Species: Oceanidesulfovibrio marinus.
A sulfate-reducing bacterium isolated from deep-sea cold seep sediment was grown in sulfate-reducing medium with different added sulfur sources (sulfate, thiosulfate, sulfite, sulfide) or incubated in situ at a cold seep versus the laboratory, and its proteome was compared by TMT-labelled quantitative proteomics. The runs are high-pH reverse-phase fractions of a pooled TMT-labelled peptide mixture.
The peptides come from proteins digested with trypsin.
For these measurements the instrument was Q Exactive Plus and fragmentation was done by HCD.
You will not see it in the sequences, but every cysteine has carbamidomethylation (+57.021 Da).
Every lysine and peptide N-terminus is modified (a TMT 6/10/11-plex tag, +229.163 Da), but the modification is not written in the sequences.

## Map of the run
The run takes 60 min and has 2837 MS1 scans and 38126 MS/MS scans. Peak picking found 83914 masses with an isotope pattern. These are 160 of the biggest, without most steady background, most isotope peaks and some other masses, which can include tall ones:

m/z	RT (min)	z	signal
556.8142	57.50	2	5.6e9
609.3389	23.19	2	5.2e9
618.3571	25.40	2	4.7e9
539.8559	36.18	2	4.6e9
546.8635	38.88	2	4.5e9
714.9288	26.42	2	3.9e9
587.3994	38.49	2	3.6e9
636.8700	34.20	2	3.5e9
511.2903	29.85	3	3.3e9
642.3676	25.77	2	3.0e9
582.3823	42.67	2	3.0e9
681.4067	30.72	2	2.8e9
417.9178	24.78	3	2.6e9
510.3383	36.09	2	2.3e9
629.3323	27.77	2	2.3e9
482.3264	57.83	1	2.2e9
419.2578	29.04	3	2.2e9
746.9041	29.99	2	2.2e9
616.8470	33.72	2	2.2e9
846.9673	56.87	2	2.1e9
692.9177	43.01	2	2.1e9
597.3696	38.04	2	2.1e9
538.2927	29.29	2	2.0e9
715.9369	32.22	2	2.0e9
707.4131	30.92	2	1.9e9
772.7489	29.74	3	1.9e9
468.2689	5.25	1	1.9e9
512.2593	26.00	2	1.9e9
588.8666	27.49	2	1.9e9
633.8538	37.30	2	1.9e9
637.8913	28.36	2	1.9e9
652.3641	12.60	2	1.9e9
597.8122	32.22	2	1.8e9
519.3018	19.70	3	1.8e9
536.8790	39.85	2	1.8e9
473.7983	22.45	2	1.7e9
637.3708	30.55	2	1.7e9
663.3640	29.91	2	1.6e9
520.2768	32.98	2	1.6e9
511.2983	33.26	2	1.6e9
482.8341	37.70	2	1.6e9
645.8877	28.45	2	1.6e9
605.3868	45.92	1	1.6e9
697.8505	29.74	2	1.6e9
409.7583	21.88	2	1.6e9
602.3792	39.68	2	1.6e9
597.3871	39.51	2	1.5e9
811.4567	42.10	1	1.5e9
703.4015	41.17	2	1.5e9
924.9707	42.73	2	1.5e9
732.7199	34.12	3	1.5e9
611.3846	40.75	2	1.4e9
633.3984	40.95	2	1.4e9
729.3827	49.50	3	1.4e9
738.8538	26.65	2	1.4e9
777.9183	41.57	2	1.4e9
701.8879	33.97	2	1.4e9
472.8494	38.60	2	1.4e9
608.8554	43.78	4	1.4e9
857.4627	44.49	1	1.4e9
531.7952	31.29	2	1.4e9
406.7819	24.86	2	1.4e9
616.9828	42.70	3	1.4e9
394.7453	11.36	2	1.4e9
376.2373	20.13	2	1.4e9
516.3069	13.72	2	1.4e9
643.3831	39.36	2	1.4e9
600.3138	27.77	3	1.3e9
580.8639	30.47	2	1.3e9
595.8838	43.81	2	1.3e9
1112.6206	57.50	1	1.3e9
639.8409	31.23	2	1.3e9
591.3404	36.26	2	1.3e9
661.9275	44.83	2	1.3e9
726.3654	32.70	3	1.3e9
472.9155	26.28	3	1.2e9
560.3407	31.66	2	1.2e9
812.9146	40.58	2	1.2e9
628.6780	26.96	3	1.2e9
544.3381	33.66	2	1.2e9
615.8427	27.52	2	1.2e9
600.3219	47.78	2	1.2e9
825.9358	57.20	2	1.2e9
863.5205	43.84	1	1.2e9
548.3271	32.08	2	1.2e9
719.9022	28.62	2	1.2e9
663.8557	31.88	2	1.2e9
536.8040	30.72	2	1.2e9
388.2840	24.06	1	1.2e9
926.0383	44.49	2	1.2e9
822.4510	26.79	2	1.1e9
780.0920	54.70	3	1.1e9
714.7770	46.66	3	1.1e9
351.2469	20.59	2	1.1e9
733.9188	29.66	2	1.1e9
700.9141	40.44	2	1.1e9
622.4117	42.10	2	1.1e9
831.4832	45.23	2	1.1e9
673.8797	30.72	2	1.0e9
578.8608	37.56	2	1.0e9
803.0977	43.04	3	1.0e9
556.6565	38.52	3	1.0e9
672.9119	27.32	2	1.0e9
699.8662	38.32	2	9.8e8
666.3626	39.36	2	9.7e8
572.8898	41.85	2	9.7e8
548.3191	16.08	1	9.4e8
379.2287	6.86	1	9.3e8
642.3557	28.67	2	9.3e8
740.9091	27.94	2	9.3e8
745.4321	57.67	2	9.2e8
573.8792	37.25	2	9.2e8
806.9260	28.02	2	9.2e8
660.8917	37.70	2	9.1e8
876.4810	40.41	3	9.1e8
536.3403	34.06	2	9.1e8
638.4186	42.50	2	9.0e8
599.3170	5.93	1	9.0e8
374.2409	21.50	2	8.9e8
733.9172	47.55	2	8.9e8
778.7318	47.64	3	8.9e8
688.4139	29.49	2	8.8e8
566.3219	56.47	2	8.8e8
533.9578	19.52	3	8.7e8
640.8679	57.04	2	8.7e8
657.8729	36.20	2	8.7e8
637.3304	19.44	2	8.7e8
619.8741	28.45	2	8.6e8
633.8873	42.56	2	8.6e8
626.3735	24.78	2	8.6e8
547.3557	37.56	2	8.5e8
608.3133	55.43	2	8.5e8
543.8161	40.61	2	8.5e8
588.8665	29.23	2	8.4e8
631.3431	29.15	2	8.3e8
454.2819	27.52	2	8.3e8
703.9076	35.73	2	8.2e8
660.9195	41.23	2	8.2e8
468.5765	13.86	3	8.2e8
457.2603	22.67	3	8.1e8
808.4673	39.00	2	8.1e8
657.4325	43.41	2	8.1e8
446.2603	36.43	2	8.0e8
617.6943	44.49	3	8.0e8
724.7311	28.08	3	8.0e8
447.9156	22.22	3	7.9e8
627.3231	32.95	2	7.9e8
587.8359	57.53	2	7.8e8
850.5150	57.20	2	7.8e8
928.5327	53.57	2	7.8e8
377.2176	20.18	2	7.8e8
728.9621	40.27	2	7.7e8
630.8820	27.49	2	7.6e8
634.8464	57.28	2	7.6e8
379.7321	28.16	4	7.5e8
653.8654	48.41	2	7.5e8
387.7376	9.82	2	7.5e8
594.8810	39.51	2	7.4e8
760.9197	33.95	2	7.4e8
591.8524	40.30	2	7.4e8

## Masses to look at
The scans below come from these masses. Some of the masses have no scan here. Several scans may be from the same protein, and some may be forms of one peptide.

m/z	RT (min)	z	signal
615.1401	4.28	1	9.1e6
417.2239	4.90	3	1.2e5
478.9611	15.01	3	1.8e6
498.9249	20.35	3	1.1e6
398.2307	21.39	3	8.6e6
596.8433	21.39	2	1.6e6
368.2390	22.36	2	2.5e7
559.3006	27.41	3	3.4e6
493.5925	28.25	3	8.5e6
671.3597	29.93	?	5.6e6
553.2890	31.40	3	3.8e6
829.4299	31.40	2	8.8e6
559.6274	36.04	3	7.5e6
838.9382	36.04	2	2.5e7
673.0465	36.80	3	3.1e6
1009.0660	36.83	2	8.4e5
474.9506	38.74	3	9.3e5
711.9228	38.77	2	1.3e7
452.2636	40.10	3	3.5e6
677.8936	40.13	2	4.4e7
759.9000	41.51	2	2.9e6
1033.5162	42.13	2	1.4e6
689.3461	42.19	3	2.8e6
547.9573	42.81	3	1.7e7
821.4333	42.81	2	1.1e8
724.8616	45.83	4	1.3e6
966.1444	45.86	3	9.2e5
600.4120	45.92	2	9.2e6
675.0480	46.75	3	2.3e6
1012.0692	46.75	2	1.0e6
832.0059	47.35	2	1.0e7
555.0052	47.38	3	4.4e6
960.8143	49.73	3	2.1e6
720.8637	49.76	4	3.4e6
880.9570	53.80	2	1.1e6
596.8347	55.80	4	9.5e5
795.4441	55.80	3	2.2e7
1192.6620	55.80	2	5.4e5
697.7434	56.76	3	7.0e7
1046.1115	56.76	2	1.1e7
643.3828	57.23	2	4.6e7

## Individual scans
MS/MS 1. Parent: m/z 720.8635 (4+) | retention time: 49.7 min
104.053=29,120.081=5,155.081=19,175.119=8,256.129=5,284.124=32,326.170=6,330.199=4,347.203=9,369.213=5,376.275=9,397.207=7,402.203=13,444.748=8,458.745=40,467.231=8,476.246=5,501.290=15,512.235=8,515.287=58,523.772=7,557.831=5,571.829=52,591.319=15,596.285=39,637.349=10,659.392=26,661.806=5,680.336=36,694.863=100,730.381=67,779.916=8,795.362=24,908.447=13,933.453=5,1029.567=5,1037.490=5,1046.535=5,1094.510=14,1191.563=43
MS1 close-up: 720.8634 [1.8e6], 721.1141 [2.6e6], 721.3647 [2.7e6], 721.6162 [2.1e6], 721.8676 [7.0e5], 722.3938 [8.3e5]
Peptide call: HSHPDLILMDAVMPGEIDGFEATR
Match confidence: 0.99
Annotation: 175.119 [y1], 347.203 [y3], 476.246 [y4], 680.336 [y6], 795.362 [y7], 908.447 [y8], 1037.490 [y9], 1094.510 [y10], 1191.563 [y11], 596.285 [y11++], 661.806 [y12++], 591.319 [b3], 402.203 [b5++], 458.745 [b6++], 1029.567 [b7], 515.287 [b7++], 571.829 [b8++], 637.349 [b9++], 694.863 [b10++], 730.381 [b11++], 779.916 [b12++], 155.081 [int(PG)], 284.124 [int(PGE)], 326.170 [int(PDL)], 397.207 [int(PGEI)], 512.235 [int(PGEID)], 104.053 [imm(M)], 120.081 [imm(F)]

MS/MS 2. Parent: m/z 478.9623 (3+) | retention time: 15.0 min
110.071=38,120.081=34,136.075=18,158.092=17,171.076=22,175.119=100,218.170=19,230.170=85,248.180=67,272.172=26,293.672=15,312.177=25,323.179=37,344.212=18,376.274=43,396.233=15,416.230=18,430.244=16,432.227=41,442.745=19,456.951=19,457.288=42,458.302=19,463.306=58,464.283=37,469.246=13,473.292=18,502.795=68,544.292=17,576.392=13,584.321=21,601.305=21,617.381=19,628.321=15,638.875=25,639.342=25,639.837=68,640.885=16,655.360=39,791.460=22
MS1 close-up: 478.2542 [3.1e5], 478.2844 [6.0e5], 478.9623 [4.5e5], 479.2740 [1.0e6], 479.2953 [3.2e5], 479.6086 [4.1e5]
Peptide call: RTPTSSLSK
Match confidence: 0.60
Annotation: 376.274 [y1], 463.306 [y2], 576.392 [y3], 430.244 [b6++], 473.292 [precursor-NH3+++], 230.170 [intact tag]

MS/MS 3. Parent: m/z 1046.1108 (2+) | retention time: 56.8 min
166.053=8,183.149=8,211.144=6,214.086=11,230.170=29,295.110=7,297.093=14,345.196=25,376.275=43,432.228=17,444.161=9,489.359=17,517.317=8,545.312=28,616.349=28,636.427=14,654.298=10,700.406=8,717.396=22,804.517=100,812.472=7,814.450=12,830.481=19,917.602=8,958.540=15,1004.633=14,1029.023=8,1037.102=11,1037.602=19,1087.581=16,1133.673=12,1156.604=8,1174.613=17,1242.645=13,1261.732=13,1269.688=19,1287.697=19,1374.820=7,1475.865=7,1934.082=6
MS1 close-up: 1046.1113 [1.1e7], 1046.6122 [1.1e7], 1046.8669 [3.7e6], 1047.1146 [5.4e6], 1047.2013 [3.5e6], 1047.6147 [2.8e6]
Peptide call: DSIATLQESIPAFLK
Match confidence: 0.99
Annotation: 376.275 [y1], 489.359 [y2], 636.427 [y3], 804.517 [y5], 917.602 [y6], 1004.633 [y7], 1133.673 [y8], 1261.732 [y9], 1374.820 [y10], 1475.865 [y11], 345.196 [b1], 432.228 [b2], 545.312 [b3], 616.349 [b4], 717.396 [b5], 830.481 [b6], 958.540 [b7], 1087.581 [b8], 1174.613 [b9], 1287.697 [b10], 812.472 [b6-H2O], 1156.604 [b9-H2O], 1269.688 [b10-H2O], 517.317 [a3], 1037.102 [precursor-H2O++], 1037.602 [precursor-NH3++], 183.149 [int(IP-CO)], 211.144 [int(IP)], 230.170 [intact tag]

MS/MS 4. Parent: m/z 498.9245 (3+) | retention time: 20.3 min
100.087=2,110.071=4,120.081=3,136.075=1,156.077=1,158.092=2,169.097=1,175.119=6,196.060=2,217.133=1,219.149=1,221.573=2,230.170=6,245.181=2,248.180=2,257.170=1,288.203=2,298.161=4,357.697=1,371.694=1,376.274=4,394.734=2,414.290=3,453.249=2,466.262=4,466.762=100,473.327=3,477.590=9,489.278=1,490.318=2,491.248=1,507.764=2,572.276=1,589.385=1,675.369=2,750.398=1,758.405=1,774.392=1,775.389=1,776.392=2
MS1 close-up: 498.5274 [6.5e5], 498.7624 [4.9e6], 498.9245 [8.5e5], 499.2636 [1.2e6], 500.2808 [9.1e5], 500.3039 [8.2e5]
Peptide call: RGPEFM(ox)DELR
Match confidence: 0.60
Annotation: 175.119 [y1], 288.203 [y2], 158.092 [y1-NH3], 477.590 [precursor-CH4SO+++], 120.081 [imm(F)], 230.170 [intact tag]

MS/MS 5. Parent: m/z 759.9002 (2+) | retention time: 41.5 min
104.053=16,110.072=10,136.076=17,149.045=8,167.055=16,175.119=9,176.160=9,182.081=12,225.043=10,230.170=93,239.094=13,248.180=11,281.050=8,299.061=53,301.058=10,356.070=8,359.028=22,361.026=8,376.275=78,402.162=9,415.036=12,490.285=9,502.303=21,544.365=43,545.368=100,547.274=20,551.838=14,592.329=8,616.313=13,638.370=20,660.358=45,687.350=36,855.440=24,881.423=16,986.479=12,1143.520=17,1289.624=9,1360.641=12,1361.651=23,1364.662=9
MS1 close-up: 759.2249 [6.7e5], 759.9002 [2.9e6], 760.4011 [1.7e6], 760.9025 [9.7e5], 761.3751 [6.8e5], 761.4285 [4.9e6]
Peptide call: PYFEDFDK
Match confidence: 0.40
Annotation: 376.275 [y1], 638.370 [y3], 490.285 [b2], 881.423 [b5], 1143.520 [b7], 136.076 [imm(Y)], 230.170 [intact tag]

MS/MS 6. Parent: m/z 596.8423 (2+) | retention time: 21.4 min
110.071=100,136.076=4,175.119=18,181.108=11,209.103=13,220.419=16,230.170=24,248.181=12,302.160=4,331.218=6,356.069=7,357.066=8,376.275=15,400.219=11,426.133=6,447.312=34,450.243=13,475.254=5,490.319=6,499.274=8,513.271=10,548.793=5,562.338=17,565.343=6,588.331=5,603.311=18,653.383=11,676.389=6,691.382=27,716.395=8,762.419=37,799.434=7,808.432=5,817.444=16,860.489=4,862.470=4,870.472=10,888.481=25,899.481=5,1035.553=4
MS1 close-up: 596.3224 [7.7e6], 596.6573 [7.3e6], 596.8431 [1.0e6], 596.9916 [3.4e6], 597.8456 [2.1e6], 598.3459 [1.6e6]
Peptide call: TWPGHPLR
Match confidence: 0.98
Annotation: 175.119 [y1], 676.389 [y6], 862.470 [y7], 331.218 [b1], 808.432 [b5], 588.331 [precursor-NH3++], 110.071 [imm(H)], 230.170 [intact tag]
Further peaks fit a co-eluting peptide: NMQLTAHAEDAK, 3+, precursor 596.32. Ions: 376.275 [y1], 447.312 [y2], 475.254 [b2], 562.338 [y3], 603.311 [b3], 691.382 [y4], 716.395 [b4], 762.419 [y5], 817.444 [b5], 888.481 [b6], 899.481 [y6]

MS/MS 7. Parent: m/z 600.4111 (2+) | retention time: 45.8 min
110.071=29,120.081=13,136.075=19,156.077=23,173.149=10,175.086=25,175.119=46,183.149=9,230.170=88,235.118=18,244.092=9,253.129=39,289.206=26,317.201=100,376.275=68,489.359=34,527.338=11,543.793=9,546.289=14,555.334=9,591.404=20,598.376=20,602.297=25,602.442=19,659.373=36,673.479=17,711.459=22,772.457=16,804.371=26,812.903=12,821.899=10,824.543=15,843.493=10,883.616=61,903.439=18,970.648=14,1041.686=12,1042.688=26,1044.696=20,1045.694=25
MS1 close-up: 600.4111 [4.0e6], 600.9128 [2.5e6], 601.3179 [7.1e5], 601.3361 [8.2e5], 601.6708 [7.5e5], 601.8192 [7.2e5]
Peptide call: SPLALIK
Match confidence: 0.98
Annotation: 376.275 [y1], 489.359 [y2], 602.442 [y3], 673.479 [y4], 883.616 [y6], 317.201 [b1], 527.338 [b3], 598.376 [b4], 711.459 [b5], 824.543 [b6], 289.206 [a1], 591.404 [precursor-H2O++], 230.170 [intact tag]

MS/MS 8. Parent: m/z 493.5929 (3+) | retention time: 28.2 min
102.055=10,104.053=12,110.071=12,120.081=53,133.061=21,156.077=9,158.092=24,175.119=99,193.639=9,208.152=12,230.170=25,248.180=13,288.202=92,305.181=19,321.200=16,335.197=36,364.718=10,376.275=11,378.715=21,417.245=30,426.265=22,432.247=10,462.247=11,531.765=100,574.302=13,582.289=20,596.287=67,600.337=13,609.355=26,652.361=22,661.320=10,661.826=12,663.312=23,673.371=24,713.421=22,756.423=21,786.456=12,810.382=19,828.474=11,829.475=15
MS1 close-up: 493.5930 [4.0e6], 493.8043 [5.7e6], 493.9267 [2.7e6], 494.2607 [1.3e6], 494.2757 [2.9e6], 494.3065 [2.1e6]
Peptide call: RGPEFMDELR
Match confidence: 0.99
Annotation: 175.119 [y1], 288.202 [y2], 417.245 [y3], 663.312 [y5], 810.382 [y6], 193.639 [b1++], 335.197 [b4++], 531.765 [b7++], 596.287 [b8++], 158.092 [y1-NH3], 426.265 [b2-NH3], 652.361 [b4-NH3], 102.055 [imm(E)], 104.053 [imm(M)], 120.081 [imm(F)], 230.170 [intact tag]

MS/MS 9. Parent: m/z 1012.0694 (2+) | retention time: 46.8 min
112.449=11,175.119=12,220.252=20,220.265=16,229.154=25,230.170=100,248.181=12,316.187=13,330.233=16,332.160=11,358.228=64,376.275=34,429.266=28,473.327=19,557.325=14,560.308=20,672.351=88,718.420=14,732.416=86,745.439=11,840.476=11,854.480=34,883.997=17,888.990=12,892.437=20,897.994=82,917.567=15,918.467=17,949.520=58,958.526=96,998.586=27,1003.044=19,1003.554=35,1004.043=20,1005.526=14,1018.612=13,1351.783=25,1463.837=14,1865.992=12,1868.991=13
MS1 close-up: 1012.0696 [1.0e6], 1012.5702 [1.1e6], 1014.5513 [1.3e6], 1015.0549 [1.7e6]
Peptide call: QAGADGYITKPFSPL
Match confidence: 0.99
Annotation: 229.154 [y2], 316.187 [y3], 560.308 [y5], 917.567 [y6], 1018.612 [y7], 1351.783 [y10], 358.228 [b1], 429.266 [b2], 557.325 [b4], 672.351 [b5], 892.437 [b7], 1005.526 [b8], 1463.837 [b10], 732.416 [b10++], 854.480 [b12++], 897.994 [b13++], 888.990 [b13-H2O++], 330.233 [a1], 1003.554 [precursor-NH3++], 332.160 [int(PFS)], 230.170 [intact tag]

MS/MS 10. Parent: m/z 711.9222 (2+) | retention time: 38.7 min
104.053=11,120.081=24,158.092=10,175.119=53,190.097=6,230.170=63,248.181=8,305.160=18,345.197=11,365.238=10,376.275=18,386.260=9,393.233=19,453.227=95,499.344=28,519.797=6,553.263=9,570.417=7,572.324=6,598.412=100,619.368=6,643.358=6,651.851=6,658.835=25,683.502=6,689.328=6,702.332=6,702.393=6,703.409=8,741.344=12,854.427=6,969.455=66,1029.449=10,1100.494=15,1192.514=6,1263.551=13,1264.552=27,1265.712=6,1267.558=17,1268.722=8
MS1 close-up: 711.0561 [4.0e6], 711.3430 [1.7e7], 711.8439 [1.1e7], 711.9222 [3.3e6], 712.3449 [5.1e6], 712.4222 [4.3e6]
Peptide call: DINAFSGIK
Match confidence: 0.90
Annotation: 376.275 [y1], 345.197 [b1], 572.324 [b3], 643.358 [b4], 703.409 [precursor-NH3++], 120.081 [imm(F)], 230.170 [intact tag]
Further peaks fit a co-eluting peptide: YCTSLDMFR, 2+, precursor 711.34. Ions: 175.119 [y1], 453.227 [y3], 553.263 [b2], 741.344 [b4], 854.427 [b5], 969.455 [b6], 1029.449 [y8], 1100.494 [b7]

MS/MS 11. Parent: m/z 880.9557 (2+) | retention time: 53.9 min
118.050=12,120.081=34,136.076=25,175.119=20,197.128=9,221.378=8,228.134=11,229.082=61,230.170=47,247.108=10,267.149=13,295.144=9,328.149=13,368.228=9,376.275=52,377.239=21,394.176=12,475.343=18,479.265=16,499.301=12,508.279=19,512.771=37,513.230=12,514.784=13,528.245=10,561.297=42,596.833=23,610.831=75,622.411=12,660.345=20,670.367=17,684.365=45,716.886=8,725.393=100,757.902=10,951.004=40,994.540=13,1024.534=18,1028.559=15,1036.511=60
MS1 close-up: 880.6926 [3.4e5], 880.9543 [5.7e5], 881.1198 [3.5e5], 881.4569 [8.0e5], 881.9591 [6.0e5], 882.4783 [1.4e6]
Peptide call: FMWGGLDPENPLR
Match confidence: 0.75
Annotation: 175.119 [y1], 499.301 [y4], 725.393 [y6], 377.239 [b1], 508.279 [b2], 1036.511 [b7], 368.228 [y3-NH3], 228.134 [int(GGL)], 120.081 [imm(F)], 230.170 [intact tag]

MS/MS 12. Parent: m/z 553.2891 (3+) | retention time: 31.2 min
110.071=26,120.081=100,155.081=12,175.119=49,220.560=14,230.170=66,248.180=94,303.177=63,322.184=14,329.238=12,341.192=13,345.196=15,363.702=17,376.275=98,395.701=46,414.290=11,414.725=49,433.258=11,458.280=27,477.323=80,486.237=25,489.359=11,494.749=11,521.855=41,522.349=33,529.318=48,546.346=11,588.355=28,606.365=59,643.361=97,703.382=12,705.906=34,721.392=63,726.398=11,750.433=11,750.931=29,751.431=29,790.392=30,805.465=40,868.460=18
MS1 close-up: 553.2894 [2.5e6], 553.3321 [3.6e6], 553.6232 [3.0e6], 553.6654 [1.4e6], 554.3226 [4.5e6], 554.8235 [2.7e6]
Peptide call: DIANM(ox)FDETK
Match confidence: 0.99
Annotation: 376.275 [y1], 477.323 [y2], 606.365 [y3], 721.392 [y4], 868.460 [y5], 345.196 [b1], 458.280 [b2], 529.318 [b3], 643.361 [b4], 790.392 [b5], 588.355 [y3-H2O], 703.382 [y4-H2O], 726.398 [b5-CH4SO], 120.081 [imm(F)], 230.170 [intact tag]

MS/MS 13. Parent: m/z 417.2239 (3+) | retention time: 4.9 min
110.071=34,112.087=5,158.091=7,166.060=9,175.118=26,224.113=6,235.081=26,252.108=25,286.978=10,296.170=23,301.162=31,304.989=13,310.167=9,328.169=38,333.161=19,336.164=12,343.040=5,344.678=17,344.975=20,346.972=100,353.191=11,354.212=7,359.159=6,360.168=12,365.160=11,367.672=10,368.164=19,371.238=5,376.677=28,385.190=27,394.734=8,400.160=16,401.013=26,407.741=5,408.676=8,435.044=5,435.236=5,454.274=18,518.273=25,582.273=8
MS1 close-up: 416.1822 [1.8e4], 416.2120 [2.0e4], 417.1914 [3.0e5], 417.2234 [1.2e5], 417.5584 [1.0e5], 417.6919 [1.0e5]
Peptide call: no peptide assigned

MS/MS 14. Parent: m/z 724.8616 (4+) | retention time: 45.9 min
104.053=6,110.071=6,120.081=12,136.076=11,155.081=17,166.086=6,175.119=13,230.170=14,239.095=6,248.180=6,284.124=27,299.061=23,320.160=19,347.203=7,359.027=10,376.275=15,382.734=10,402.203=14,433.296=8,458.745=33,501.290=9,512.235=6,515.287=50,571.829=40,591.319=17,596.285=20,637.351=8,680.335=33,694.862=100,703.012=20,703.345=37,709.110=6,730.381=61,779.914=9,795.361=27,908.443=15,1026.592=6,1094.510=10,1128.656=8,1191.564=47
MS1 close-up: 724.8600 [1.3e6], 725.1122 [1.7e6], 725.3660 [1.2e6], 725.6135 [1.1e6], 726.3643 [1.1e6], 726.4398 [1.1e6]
Against scan 1, the neutral mass is about 15.99 Da heavier. Shared peaks include scan 1's y1, y3, y6, y7, y8, y10, y11 and y11++.
Peptide call: HSHPDLILMDAVM(ox)PGEIDGFEATR
Match confidence: 0.99
Annotation: 175.119 [y1], 347.203 [y3], 680.335 [y6], 795.361 [y7], 908.443 [y8], 1094.510 [y10], 1191.564 [y11], 596.285 [y11++], 591.319 [b3], 402.203 [b5++], 458.745 [b6++], 515.287 [b7++], 571.829 [b8++], 637.351 [b9++], 694.862 [b10++], 730.381 [b11++], 779.914 [b12++], 155.081 [int(PG)], 284.124 [int(PGE)], 512.235 [int(PGEID)], 104.053 [imm(M)], 110.071 [imm(H)], 120.081 [imm(F)], 230.170 [intact tag]

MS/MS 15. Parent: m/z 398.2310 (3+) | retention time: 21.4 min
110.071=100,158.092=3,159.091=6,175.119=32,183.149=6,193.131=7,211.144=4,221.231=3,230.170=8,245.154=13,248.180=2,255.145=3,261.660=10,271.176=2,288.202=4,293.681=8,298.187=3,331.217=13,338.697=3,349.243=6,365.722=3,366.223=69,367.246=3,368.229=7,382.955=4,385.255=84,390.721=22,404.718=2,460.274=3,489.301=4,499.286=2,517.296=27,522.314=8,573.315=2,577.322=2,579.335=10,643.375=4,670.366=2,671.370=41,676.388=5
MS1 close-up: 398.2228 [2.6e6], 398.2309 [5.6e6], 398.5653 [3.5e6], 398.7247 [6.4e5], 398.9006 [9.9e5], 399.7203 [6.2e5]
Same neutral mass as scan 6, in a different charge state and at about the same time. Recurring here: that scan's b1, y1 and y6.
Peptide call: TWPGHPLR
Match confidence: 0.99
Annotation: 175.119 [y1], 288.202 [y2], 385.255 [y3], 193.131 [y3++], 522.314 [y4], 261.660 [y4++], 579.335 [y5], 676.388 [y6], 338.697 [y6++], 331.217 [b1], 517.296 [b2], 671.370 [b4], 404.718 [b5++], 158.092 [y1-NH3], 271.176 [y2-NH3], 367.246 [y3-H2O], 368.229 [y3-NH3], 499.286 [b2-H2O], 489.301 [a2], 643.375 [a4], 183.149 [int(PL-CO)], 211.144 [int(PL)], 110.071 [imm(H)], 159.091 [imm(W)], 230.170 [intact tag]

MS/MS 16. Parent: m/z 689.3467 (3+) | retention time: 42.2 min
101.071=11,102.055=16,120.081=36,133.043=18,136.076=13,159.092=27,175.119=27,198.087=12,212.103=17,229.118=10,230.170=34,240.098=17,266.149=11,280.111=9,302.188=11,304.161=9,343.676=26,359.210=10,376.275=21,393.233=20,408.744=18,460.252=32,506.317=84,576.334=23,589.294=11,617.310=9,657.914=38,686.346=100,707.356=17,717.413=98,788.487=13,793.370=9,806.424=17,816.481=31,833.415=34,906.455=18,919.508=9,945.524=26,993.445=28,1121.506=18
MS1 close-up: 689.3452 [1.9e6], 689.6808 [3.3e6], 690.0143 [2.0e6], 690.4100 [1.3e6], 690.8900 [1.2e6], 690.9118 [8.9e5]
Peptide call: YLPNVEQCFPEGVER
Match confidence: 0.99
Annotation: 175.119 [y1], 304.161 [y2], 460.252 [y4], 589.294 [y5], 686.346 [y6], 343.676 [y6++], 833.415 [y7], 993.445 [y8], 1121.506 [y9], 393.233 [b1], 506.317 [b2], 717.413 [b4], 816.481 [b5], 945.524 [b6], 788.487 [a5], 212.103 [int(PN)], 229.118 [int(VE)], 101.071 [imm(Q)], 102.055 [imm(E)], 120.081 [imm(F)], 133.043 [imm(C(cam))], 136.076 [imm(Y)], 230.170 [intact tag]

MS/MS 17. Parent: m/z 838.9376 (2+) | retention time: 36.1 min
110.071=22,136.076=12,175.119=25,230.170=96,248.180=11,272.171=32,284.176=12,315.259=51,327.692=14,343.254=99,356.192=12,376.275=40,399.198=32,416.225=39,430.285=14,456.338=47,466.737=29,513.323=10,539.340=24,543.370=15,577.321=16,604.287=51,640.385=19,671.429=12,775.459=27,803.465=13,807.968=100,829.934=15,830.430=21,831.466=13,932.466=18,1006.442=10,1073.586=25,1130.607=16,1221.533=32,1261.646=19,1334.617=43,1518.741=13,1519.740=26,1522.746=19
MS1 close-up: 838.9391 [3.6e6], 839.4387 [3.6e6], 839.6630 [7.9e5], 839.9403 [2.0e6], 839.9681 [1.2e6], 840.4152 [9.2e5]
Peptide call: IISQCLEGMPSGR
Match confidence: 0.99
Annotation: 175.119 [y1], 416.225 [y4], 604.287 [y6], 1006.442 [y9], 1221.533 [y11], 1334.617 [y12], 343.254 [b1], 456.338 [b2], 543.370 [b3], 671.429 [b4], 831.466 [b5], 1073.586 [b7], 1130.607 [b8], 1261.646 [b9], 399.198 [y4-NH3], 315.259 [a1], 803.465 [a5], 829.934 [precursor-H2O++], 830.430 [precursor-NH3++], 230.170 [intact tag]

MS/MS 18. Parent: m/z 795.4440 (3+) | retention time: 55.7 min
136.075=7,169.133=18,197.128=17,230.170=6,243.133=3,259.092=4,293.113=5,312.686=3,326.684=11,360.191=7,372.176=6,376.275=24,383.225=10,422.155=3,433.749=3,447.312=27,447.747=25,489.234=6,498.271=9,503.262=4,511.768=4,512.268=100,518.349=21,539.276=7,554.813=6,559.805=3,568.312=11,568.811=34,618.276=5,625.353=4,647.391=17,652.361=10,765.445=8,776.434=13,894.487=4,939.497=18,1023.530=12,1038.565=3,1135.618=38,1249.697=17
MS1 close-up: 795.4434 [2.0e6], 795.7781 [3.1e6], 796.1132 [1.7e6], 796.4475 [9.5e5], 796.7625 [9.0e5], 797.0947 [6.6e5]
Peptide call: GHDLLEELLPVYEEAAK
Match confidence: 0.99
Annotation: 376.275 [y1], 447.312 [y2], 518.349 [y3], 647.391 [y4], 776.434 [y5], 939.497 [y6], 1038.565 [y7], 1135.618 [y8], 568.312 [y8++], 539.276 [b3], 652.361 [b4], 326.684 [b4++], 765.445 [b5], 383.225 [b5++], 894.487 [b6], 447.747 [b6++], 1023.530 [b7], 512.268 [b7++], 568.811 [b8++], 1249.697 [b9], 625.353 [b9++], 503.262 [b7-H2O++], 559.805 [b8-H2O++], 169.133 [int(PV-CO)], 197.128 [int(PV)], 243.133 [int(LE)], 259.092 [int(EE)], 293.113 [int(YE)], 360.191 [int(PVY)], 372.176 [int(LEE)], 422.155 [int(YEE)], 489.234 [int(PVYE)], 618.276 [int(PVYEE)], 136.075 [imm(Y)], 230.170 [intact tag]

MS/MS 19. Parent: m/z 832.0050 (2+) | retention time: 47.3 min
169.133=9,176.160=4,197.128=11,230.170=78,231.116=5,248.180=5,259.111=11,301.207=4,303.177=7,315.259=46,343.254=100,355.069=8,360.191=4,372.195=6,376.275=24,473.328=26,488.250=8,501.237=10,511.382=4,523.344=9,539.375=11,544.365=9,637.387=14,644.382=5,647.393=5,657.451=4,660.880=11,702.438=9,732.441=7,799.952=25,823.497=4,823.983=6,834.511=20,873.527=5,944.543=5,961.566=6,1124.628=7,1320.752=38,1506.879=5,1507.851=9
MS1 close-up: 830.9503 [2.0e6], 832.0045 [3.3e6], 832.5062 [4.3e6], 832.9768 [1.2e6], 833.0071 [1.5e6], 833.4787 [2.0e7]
Peptide call: LPVYQPVNFK
Match confidence: 0.99
Annotation: 376.275 [y1], 523.344 [y2], 637.387 [y3], 961.566 [y6], 1124.628 [y7], 1320.752 [y9], 660.880 [y9++], 343.254 [b1], 539.375 [b3], 702.438 [b4], 944.543 [y6-NH3], 315.259 [a1], 511.382 [a3], 823.497 [precursor-NH3++], 169.133 [int(PV-CO)], 197.128 [int(PV)], 360.191 [int(PVY)], 488.250 [int(PVYQ)], 230.170 [intact tag]

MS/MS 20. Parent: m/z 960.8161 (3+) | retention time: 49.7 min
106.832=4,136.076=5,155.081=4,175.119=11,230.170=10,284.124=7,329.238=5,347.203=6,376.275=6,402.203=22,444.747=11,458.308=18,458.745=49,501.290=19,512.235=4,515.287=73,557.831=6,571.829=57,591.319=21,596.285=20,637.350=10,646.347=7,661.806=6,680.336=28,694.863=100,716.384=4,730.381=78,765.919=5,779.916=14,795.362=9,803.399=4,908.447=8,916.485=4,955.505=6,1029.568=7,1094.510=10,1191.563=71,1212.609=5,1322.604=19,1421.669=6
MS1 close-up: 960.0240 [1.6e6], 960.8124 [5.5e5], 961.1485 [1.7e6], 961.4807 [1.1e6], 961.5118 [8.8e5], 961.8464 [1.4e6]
The same neutral mass as scan 1, at another charge and at about the same time. Recurring here: that scan's y3, y6, y7, y8, y10, y11, y11++ and y12++.
Peptide call: HSHPDLILMDAVMPGEIDGFEATR
Match confidence: 0.99
Annotation: 175.119 [y1], 347.203 [y3], 680.336 [y6], 795.362 [y7], 908.447 [y8], 1094.510 [y10], 1191.563 [y11], 596.285 [y11++], 1322.604 [y12], 661.806 [y12++], 1421.669 [y13], 591.319 [b3], 803.399 [b5], 402.203 [b5++], 916.485 [b6], 458.745 [b6++], 1029.568 [b7], 515.287 [b7++], 571.829 [b8++], 637.350 [b9++], 694.863 [b10++], 730.381 [b11++], 779.916 [b12++], 155.081 [int(PG)], 284.124 [int(PGE)], 512.235 [int(PGEID)], 230.170 [intact tag]

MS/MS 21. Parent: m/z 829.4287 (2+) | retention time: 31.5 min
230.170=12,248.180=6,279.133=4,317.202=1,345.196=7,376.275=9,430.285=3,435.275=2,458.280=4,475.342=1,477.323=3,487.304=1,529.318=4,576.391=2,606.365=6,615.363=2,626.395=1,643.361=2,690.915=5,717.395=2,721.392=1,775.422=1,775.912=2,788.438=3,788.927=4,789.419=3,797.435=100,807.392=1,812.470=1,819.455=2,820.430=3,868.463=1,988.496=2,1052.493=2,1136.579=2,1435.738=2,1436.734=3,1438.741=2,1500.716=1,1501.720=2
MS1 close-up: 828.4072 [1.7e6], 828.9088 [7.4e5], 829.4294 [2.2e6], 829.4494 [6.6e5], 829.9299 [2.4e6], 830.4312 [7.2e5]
Same neutral mass as scan 12, at another charge and at about the same time. Recurring here: that scan's b2, b3, b4, y1, y2, y3, y4 and y5.
Peptide call: DIANM(ox)FDETK
Match confidence: 0.99
Annotation: 376.275 [y1], 477.323 [y2], 606.365 [y3], 721.392 [y4], 868.463 [y5], 345.196 [b1], 458.280 [b2], 529.318 [b3], 643.361 [b4], 1052.493 [b7], 1136.579 [y8-CH4SO], 988.496 [b7-CH4SO], 317.202 [a1], 430.285 [a2], 615.363 [a4], 820.430 [precursor-H2O++], 230.170 [intact tag]

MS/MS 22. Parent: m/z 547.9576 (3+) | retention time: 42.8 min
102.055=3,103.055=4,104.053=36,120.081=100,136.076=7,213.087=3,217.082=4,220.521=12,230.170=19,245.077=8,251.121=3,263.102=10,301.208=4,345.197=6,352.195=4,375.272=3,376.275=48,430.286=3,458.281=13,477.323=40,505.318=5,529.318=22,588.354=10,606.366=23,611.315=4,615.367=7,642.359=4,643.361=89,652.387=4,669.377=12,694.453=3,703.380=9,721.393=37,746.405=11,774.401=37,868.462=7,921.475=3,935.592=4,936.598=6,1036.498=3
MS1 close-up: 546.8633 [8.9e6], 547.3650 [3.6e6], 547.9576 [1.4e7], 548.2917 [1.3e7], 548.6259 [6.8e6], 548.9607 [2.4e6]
Relative to scan 21, the neutral mass is about 15.99 Da lighter. The peaks in common include scan 21's b2, b3, b4, y1, y2, y3, y4 and y5. Shifted by that mass: scan 21's b7 to 1036.498.
Peptide call: DIANMFDETK
Match confidence: 0.99
Annotation: 376.275 [y1], 477.323 [y2], 606.366 [y3], 721.393 [y4], 868.462 [y5], 345.197 [b1], 458.281 [b2], 529.318 [b3], 643.361 [b4], 774.401 [b5], 921.475 [b6], 1036.498 [b7], 588.354 [y3-H2O], 703.380 [y4-H2O], 352.195 [y4-H2O++], 430.286 [a2], 615.367 [a4], 746.405 [a5], 217.082 [int(DE-CO)], 245.077 [int(DE)], 263.102 [int(FD)], 102.055 [imm(E)], 104.053 [imm(M)], 120.081 [imm(F)], 230.170 [intact tag]

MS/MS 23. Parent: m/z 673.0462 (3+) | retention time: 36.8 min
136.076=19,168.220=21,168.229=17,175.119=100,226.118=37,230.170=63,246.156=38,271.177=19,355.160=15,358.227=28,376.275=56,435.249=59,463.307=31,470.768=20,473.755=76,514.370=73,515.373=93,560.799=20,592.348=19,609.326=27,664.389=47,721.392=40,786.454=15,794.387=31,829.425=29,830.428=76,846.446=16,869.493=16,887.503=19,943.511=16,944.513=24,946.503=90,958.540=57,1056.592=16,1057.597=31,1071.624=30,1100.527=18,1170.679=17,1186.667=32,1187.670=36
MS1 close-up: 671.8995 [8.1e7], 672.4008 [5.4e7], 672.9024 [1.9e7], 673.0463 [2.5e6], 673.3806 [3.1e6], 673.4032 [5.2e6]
Peptide call: LESGGLTAIPQEESK
Match confidence: 0.99
Annotation: 376.275 [y1], 463.307 [y2], 592.348 [y3], 721.392 [y4], 946.503 [y6], 473.755 [y6++], 786.454 [b6], 887.503 [b7], 958.540 [b8], 1071.624 [b9], 829.425 [y14-NH3++], 869.493 [b7-H2O], 355.160 [int(PQE)], 230.170 [intact tag]

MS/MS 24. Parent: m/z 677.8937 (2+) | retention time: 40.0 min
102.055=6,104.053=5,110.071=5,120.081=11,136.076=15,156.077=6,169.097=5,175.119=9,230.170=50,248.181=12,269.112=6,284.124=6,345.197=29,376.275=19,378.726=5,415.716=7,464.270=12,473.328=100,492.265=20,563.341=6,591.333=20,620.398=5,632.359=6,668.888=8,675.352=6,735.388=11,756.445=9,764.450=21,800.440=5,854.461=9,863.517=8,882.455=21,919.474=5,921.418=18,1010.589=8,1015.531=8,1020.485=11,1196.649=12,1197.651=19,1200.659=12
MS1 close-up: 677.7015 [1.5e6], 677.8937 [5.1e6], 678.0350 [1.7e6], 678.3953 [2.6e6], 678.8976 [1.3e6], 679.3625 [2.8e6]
Peptide call: DFVSGFPK
Match confidence: 0.99
Annotation: 376.275 [y1], 473.328 [y2], 620.398 [y3], 764.450 [y5], 863.517 [y6], 1010.589 [y7], 345.197 [b1], 492.265 [b2], 591.333 [b3], 735.388 [b5], 882.455 [b6], 464.270 [a2], 563.341 [a3], 854.461 [a6], 668.888 [precursor-H2O++], 120.081 [imm(F)], 230.170 [intact tag]
Further peaks fit a co-eluting peptide: SVGSDMDVLAAPADPK, 3+, precursor 677.70. Ions: 675.352 [b5], 756.445 [y5], 921.418 [b7], 1020.485 [b8]

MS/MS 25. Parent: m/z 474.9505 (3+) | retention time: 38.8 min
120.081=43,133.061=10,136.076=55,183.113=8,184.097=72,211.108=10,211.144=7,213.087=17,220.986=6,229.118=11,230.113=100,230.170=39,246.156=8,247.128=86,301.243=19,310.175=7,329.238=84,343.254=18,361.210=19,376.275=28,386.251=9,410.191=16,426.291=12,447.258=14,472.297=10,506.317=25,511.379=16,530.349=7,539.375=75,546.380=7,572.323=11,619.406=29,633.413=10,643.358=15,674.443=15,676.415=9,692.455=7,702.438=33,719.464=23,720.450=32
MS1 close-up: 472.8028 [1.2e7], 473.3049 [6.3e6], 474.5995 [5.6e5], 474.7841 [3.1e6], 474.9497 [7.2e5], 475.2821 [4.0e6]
The same neutral mass as scan 10, in a different charge state and at about the same time. The peaks in common include that scan's b3, b4 and y1.
Peptide call: DINAFSGIK
Match confidence: 0.90
Annotation: 376.275 [y1], 546.380 [y3], 633.413 [y4], 572.323 [b3], 643.358 [b4], 120.081 [imm(F)], 230.170 [intact tag]

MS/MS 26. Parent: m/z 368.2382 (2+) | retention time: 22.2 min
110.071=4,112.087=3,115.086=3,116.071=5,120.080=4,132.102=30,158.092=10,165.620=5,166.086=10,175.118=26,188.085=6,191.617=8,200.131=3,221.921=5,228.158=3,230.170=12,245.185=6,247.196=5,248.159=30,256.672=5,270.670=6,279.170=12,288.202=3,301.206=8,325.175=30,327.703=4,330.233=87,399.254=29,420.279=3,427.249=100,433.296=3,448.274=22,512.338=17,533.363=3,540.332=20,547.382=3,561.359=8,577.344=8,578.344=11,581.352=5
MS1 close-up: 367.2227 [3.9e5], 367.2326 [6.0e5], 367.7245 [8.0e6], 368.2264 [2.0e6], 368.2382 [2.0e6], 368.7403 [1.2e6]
Peptide call: unidentified

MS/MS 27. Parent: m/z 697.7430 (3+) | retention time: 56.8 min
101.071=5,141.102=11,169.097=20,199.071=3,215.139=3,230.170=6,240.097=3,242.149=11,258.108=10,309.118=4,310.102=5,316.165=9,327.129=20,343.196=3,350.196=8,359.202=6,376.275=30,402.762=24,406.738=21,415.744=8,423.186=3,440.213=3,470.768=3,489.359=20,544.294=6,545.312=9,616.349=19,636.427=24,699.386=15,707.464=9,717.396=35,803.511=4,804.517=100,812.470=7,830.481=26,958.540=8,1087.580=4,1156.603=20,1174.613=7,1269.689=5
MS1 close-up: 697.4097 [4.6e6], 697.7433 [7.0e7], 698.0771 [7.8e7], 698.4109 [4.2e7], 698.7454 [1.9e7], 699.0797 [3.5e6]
The same neutral mass as scan 3, in a different charge state and at about the same time. The peaks in common include that scan's b6, b7, b8, b9, y1, y2, y3 and y5.
Peptide call: DSIATLQESIPAFLK
Match confidence: 0.99
Annotation: 376.275 [y1], 489.359 [y2], 636.427 [y3], 707.464 [y4], 804.517 [y5], 402.762 [y5++], 545.312 [b3], 616.349 [b4], 717.396 [b5], 830.481 [b6], 958.540 [b7], 1087.580 [b8], 1174.613 [b9], 699.386 [b5-H2O], 812.470 [b6-H2O], 1156.603 [b9-H2O], 1269.689 [b10-H2O], 141.102 [int(PA-CO)], 169.097 [int(PA)], 215.139 [int(TL)], 240.097 [int(QE-H2O)], 242.149 [int(LQ)], 258.108 [int(QE)], 316.165 [int(PAF)], 343.196 [int(TLQ)], 101.071 [imm(Q)], 230.170 [intact tag]

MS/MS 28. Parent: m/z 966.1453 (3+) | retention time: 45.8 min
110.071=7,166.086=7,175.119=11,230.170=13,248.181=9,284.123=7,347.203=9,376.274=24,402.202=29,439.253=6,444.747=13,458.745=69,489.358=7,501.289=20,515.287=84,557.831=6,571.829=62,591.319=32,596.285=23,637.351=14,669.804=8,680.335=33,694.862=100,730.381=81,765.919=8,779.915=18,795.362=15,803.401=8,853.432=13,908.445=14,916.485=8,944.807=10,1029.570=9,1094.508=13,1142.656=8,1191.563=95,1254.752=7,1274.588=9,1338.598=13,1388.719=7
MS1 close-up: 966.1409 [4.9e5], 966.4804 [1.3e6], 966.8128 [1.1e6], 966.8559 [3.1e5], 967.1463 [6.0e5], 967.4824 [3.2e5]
The same neutral mass as scan 14, in a different charge state and at about the same time. Shared peaks include scan 14's y1, y3, y6, y7, y8, y10, y11 and y11++.
Peptide call: HSHPDLILMDAVM(ox)PGEIDGFEATR
Match confidence: 0.99
Annotation: 175.119 [y1], 347.203 [y3], 680.335 [y6], 795.362 [y7], 908.445 [y8], 1094.508 [y10], 1191.563 [y11], 596.285 [y11++], 1338.598 [y12], 669.804 [y12++], 591.319 [b3], 803.401 [b5], 402.202 [b5++], 916.485 [b6], 458.745 [b6++], 1029.570 [b7], 515.287 [b7++], 1142.656 [b8], 571.829 [b8++], 637.351 [b9++], 1388.719 [b10], 694.862 [b10++], 730.381 [b11++], 779.915 [b12++], 853.432 [b13++], 944.807 [precursor-CH4SO+++], 284.123 [int(PGE)], 439.253 [int(PDLI)], 110.071 [imm(H)], 230.170 [intact tag]

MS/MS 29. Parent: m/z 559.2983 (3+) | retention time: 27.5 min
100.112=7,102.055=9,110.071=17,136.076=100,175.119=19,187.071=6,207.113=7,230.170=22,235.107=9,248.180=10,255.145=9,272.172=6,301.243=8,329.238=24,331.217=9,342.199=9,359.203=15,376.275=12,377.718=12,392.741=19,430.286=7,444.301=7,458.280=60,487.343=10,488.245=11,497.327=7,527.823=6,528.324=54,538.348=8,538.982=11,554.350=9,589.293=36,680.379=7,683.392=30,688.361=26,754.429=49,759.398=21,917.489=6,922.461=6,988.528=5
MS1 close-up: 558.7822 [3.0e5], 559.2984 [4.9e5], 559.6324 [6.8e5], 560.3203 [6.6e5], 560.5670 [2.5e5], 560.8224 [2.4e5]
Peptide call: VPAGEAYAVTESPR
Match confidence: 0.99
Annotation: 175.119 [y1], 272.172 [y2], 359.203 [y3], 488.245 [y4], 589.293 [y5], 688.361 [y6], 759.398 [y7], 922.461 [y8], 329.238 [b1], 497.327 [b3], 554.350 [b4], 683.392 [b5], 754.429 [b6], 917.489 [b7], 988.528 [b8], 255.145 [y2-NH3], 301.243 [a1], 187.071 [int(GE)], 207.113 [int(AY-CO)], 235.107 [int(AY)], 102.055 [imm(E)], 136.076 [imm(Y)], 230.170 [intact tag]

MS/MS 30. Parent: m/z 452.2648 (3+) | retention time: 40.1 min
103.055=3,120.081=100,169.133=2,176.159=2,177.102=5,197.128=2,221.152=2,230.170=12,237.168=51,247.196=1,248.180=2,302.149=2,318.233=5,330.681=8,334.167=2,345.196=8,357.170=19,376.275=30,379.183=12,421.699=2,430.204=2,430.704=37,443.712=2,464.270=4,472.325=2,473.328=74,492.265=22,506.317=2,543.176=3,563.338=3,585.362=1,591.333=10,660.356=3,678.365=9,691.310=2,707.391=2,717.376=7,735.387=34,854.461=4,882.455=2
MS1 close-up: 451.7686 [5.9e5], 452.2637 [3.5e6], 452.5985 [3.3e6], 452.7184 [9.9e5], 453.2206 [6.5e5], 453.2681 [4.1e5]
The same neutral mass as scan 24, at another charge and at about the same time. Shared peaks include scan 24's b1, b2, b3, b5, b6, y1 and y2.
Peptide call: DFVSGFPK
Match confidence: 0.99
Annotation: 376.275 [y1], 473.328 [y2], 237.168 [y2++], 345.196 [b1], 492.265 [b2], 591.333 [b3], 678.365 [b4], 735.387 [b5], 882.455 [b6], 660.356 [b4-H2O], 717.376 [b5-H2O], 464.270 [a2], 563.338 [a3], 707.391 [a5], 854.461 [a6], 302.149 [int(GFP)], 120.081 [imm(F)], 230.170 [intact tag]

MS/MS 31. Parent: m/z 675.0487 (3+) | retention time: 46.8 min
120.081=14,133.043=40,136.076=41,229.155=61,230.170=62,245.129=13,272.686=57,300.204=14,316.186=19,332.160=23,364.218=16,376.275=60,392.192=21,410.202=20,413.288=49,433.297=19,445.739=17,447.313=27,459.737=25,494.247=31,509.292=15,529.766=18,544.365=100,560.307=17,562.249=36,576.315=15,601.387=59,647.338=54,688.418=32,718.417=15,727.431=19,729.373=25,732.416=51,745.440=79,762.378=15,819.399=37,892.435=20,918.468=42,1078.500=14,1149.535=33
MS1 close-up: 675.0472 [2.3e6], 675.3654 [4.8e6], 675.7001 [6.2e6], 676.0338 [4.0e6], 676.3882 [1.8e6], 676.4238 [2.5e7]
Same neutral mass as scan 9, at another charge and at about the same time. Recurring here: scan 9's b7, b10++, y2, y3 and y5.
Peptide call: QAGADGYITKPFSPL
Match confidence: 0.70
Annotation: 229.155 [y2], 316.186 [y3], 560.307 [y5], 729.373 [b6], 892.435 [b7], 732.416 [b10++], 120.081 [imm(F)], 136.076 [imm(Y)], 230.170 [intact tag]

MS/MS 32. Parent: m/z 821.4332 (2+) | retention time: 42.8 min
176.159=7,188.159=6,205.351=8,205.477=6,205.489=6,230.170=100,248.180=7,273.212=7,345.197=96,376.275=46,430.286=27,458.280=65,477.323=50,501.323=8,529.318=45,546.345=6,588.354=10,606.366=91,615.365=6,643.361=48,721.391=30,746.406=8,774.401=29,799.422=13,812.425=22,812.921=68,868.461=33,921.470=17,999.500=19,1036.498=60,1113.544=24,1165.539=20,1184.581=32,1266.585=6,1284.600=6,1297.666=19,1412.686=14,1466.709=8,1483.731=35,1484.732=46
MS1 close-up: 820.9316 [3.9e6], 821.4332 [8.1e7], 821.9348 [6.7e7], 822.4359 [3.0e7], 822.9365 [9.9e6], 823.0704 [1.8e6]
Same neutral mass as scan 22, in a different charge state and at about the same time. Shared peaks include scan 22's b5, b6, b7, y1, y2, y3, y4 and y5.
Peptide call: DIANMFDETK
Match confidence: 0.99
Annotation: 376.275 [y1], 477.323 [y2], 606.366 [y3], 721.391 [y4], 868.461 [y5], 999.500 [y6], 1113.544 [y7], 1184.581 [y8], 1297.666 [y9], 345.197 [b1], 458.280 [b2], 529.318 [b3], 643.361 [b4], 774.401 [b5], 921.470 [b6], 1036.498 [b7], 1165.539 [b8], 1266.585 [b9], 588.354 [y3-H2O], 430.286 [a2], 501.323 [a3], 615.365 [a4], 746.406 [a5], 812.425 [precursor-H2O++], 812.921 [precursor-NH3++], 230.170 [intact tag]

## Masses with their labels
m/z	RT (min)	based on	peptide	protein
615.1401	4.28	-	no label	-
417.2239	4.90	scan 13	no label	-
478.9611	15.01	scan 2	RTPTSSLSK (uncertain)	Uncharacterized protein (A0ABX6NJP9), if the peptide is right
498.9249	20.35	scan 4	RGPEFM(ox)DELR (uncertain)	Glycoside hydrolase (A0ABX6NDJ2), if the peptide is right
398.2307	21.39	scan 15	TWPGHPLR	nuoB
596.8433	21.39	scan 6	TWPGHPLR	nuoB
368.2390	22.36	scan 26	no label	-
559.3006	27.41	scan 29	VPAGEAYAVTESPR	nuoB
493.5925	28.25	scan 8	RGPEFMDELR	Glycoside hydrolase (A0ABX6NDJ2)
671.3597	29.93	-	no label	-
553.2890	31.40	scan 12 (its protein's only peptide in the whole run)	DIANM(ox)FDETK	Cyclic nucleotide-binding domain-containing protein (A0A6P1ZPJ3) (rests on one peptide)
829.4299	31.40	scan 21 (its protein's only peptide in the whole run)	DIANM(ox)FDETK	Cyclic nucleotide-binding domain-containing protein (A0A6P1ZPJ3) (rests on one peptide)
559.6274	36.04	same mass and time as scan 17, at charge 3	IISQCLEGMPSGR	nuoB
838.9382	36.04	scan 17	IISQCLEGMPSGR	nuoB
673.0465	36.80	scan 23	LESGGLTAIPQEESK	fmt
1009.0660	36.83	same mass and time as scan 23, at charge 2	LESGGLTAIPQEESK	fmt
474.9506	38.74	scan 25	DINAFSGIK	Uncharacterized protein (A0ABX6NJP9)
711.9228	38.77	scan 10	DINAFSGIK	Uncharacterized protein (A0ABX6NJP9)
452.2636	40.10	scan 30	DFVSGFPK	nuoB
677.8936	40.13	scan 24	DFVSGFPK	nuoB
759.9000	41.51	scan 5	PYFEDFDK (only a guess)	Glycoside hydrolase (A0ABX6NDJ2), if the peptide is right
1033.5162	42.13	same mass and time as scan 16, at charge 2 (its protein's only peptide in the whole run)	YLPNVEQCFPEGVER	Peptidase C45 hydrolase domain-containing protein (A0A6P1ZI96) (rests on one peptide)
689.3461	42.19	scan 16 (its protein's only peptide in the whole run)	YLPNVEQCFPEGVER	Peptidase C45 hydrolase domain-containing protein (A0A6P1ZI96) (rests on one peptide)
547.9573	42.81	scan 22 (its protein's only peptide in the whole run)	DIANMFDETK	Cyclic nucleotide-binding domain-containing protein (A0A6P1ZPJ3) (rests on one peptide)
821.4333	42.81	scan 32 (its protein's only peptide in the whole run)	DIANMFDETK	Cyclic nucleotide-binding domain-containing protein (A0A6P1ZPJ3) (rests on one peptide)
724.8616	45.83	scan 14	HSHPDLILMDAVM(ox)PGEIDGFEATR	Response regulator (A0A6P1ZAW0)
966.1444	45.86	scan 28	HSHPDLILMDAVM(ox)PGEIDGFEATR	Response regulator (A0A6P1ZAW0)
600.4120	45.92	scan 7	SPLALIK	Response regulator (A0A6P1ZAW0)
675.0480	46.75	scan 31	QAGADGYITKPFSPL (uncertain)	Response regulator (A0A6P1ZAW0), if the peptide is right
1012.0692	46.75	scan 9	QAGADGYITKPFSPL	Response regulator (A0A6P1ZAW0)
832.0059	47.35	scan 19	LPVYQPVNFK	fmt
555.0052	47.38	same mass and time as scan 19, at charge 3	LPVYQPVNFK	fmt
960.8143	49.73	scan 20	HSHPDLILMDAVMPGEIDGFEATR	Response regulator (A0A6P1ZAW0)
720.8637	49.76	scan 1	HSHPDLILMDAVMPGEIDGFEATR	Response regulator (A0A6P1ZAW0)
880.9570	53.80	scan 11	FMWGGLDPENPLR (uncertain)	fmt, if the peptide is right
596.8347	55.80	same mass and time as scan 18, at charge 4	GHDLLEELLPVYEEAAK	Uncharacterized protein (A0ABX6NJP9)
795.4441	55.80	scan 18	GHDLLEELLPVYEEAAK	Uncharacterized protein (A0ABX6NJP9)
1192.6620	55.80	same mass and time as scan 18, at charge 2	GHDLLEELLPVYEEAAK	Uncharacterized protein (A0ABX6NJP9)
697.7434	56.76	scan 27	DSIATLQESIPAFLK	HAMP domain-containing protein (A0ABX6NCJ1)
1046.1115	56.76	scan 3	DSIATLQESIPAFLK	HAMP domain-containing protein (A0ABX6NCJ1)
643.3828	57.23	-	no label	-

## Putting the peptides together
- Scans 1, 7, 9, 14, 20 and 28: 3 peptides of Response regulator (DQK91_19400, A0A6P1ZAW0). These scans cover residues 43-66 and 96-114 of its 122 residues. Scan 31 may belong here too.
- Scans 6, 15, 17, 24, 29 and 30: 4 peptides of Multifunctional fusion protein (nuoB, A0ABX6NNN2). These scans cover residues 358-365, 574-581, 671-683 and 719-732 of its 791 residues.
- Scans 10, 18 and 25: 2 peptides of Uncharacterized protein (E8L03_16585, A0ABX6NJP9). These scans cover residues 13-21 and 71-87 of its 206 residues. Scan 2 may belong here too.
- Scans 19 and 23: 2 peptides of Methionyl-tRNA formyltransferase (fmt, A0A6P1ZLD5). These scans cover residues 53-62 and 179-193 of its 312 residues. Scan 11 may belong here too.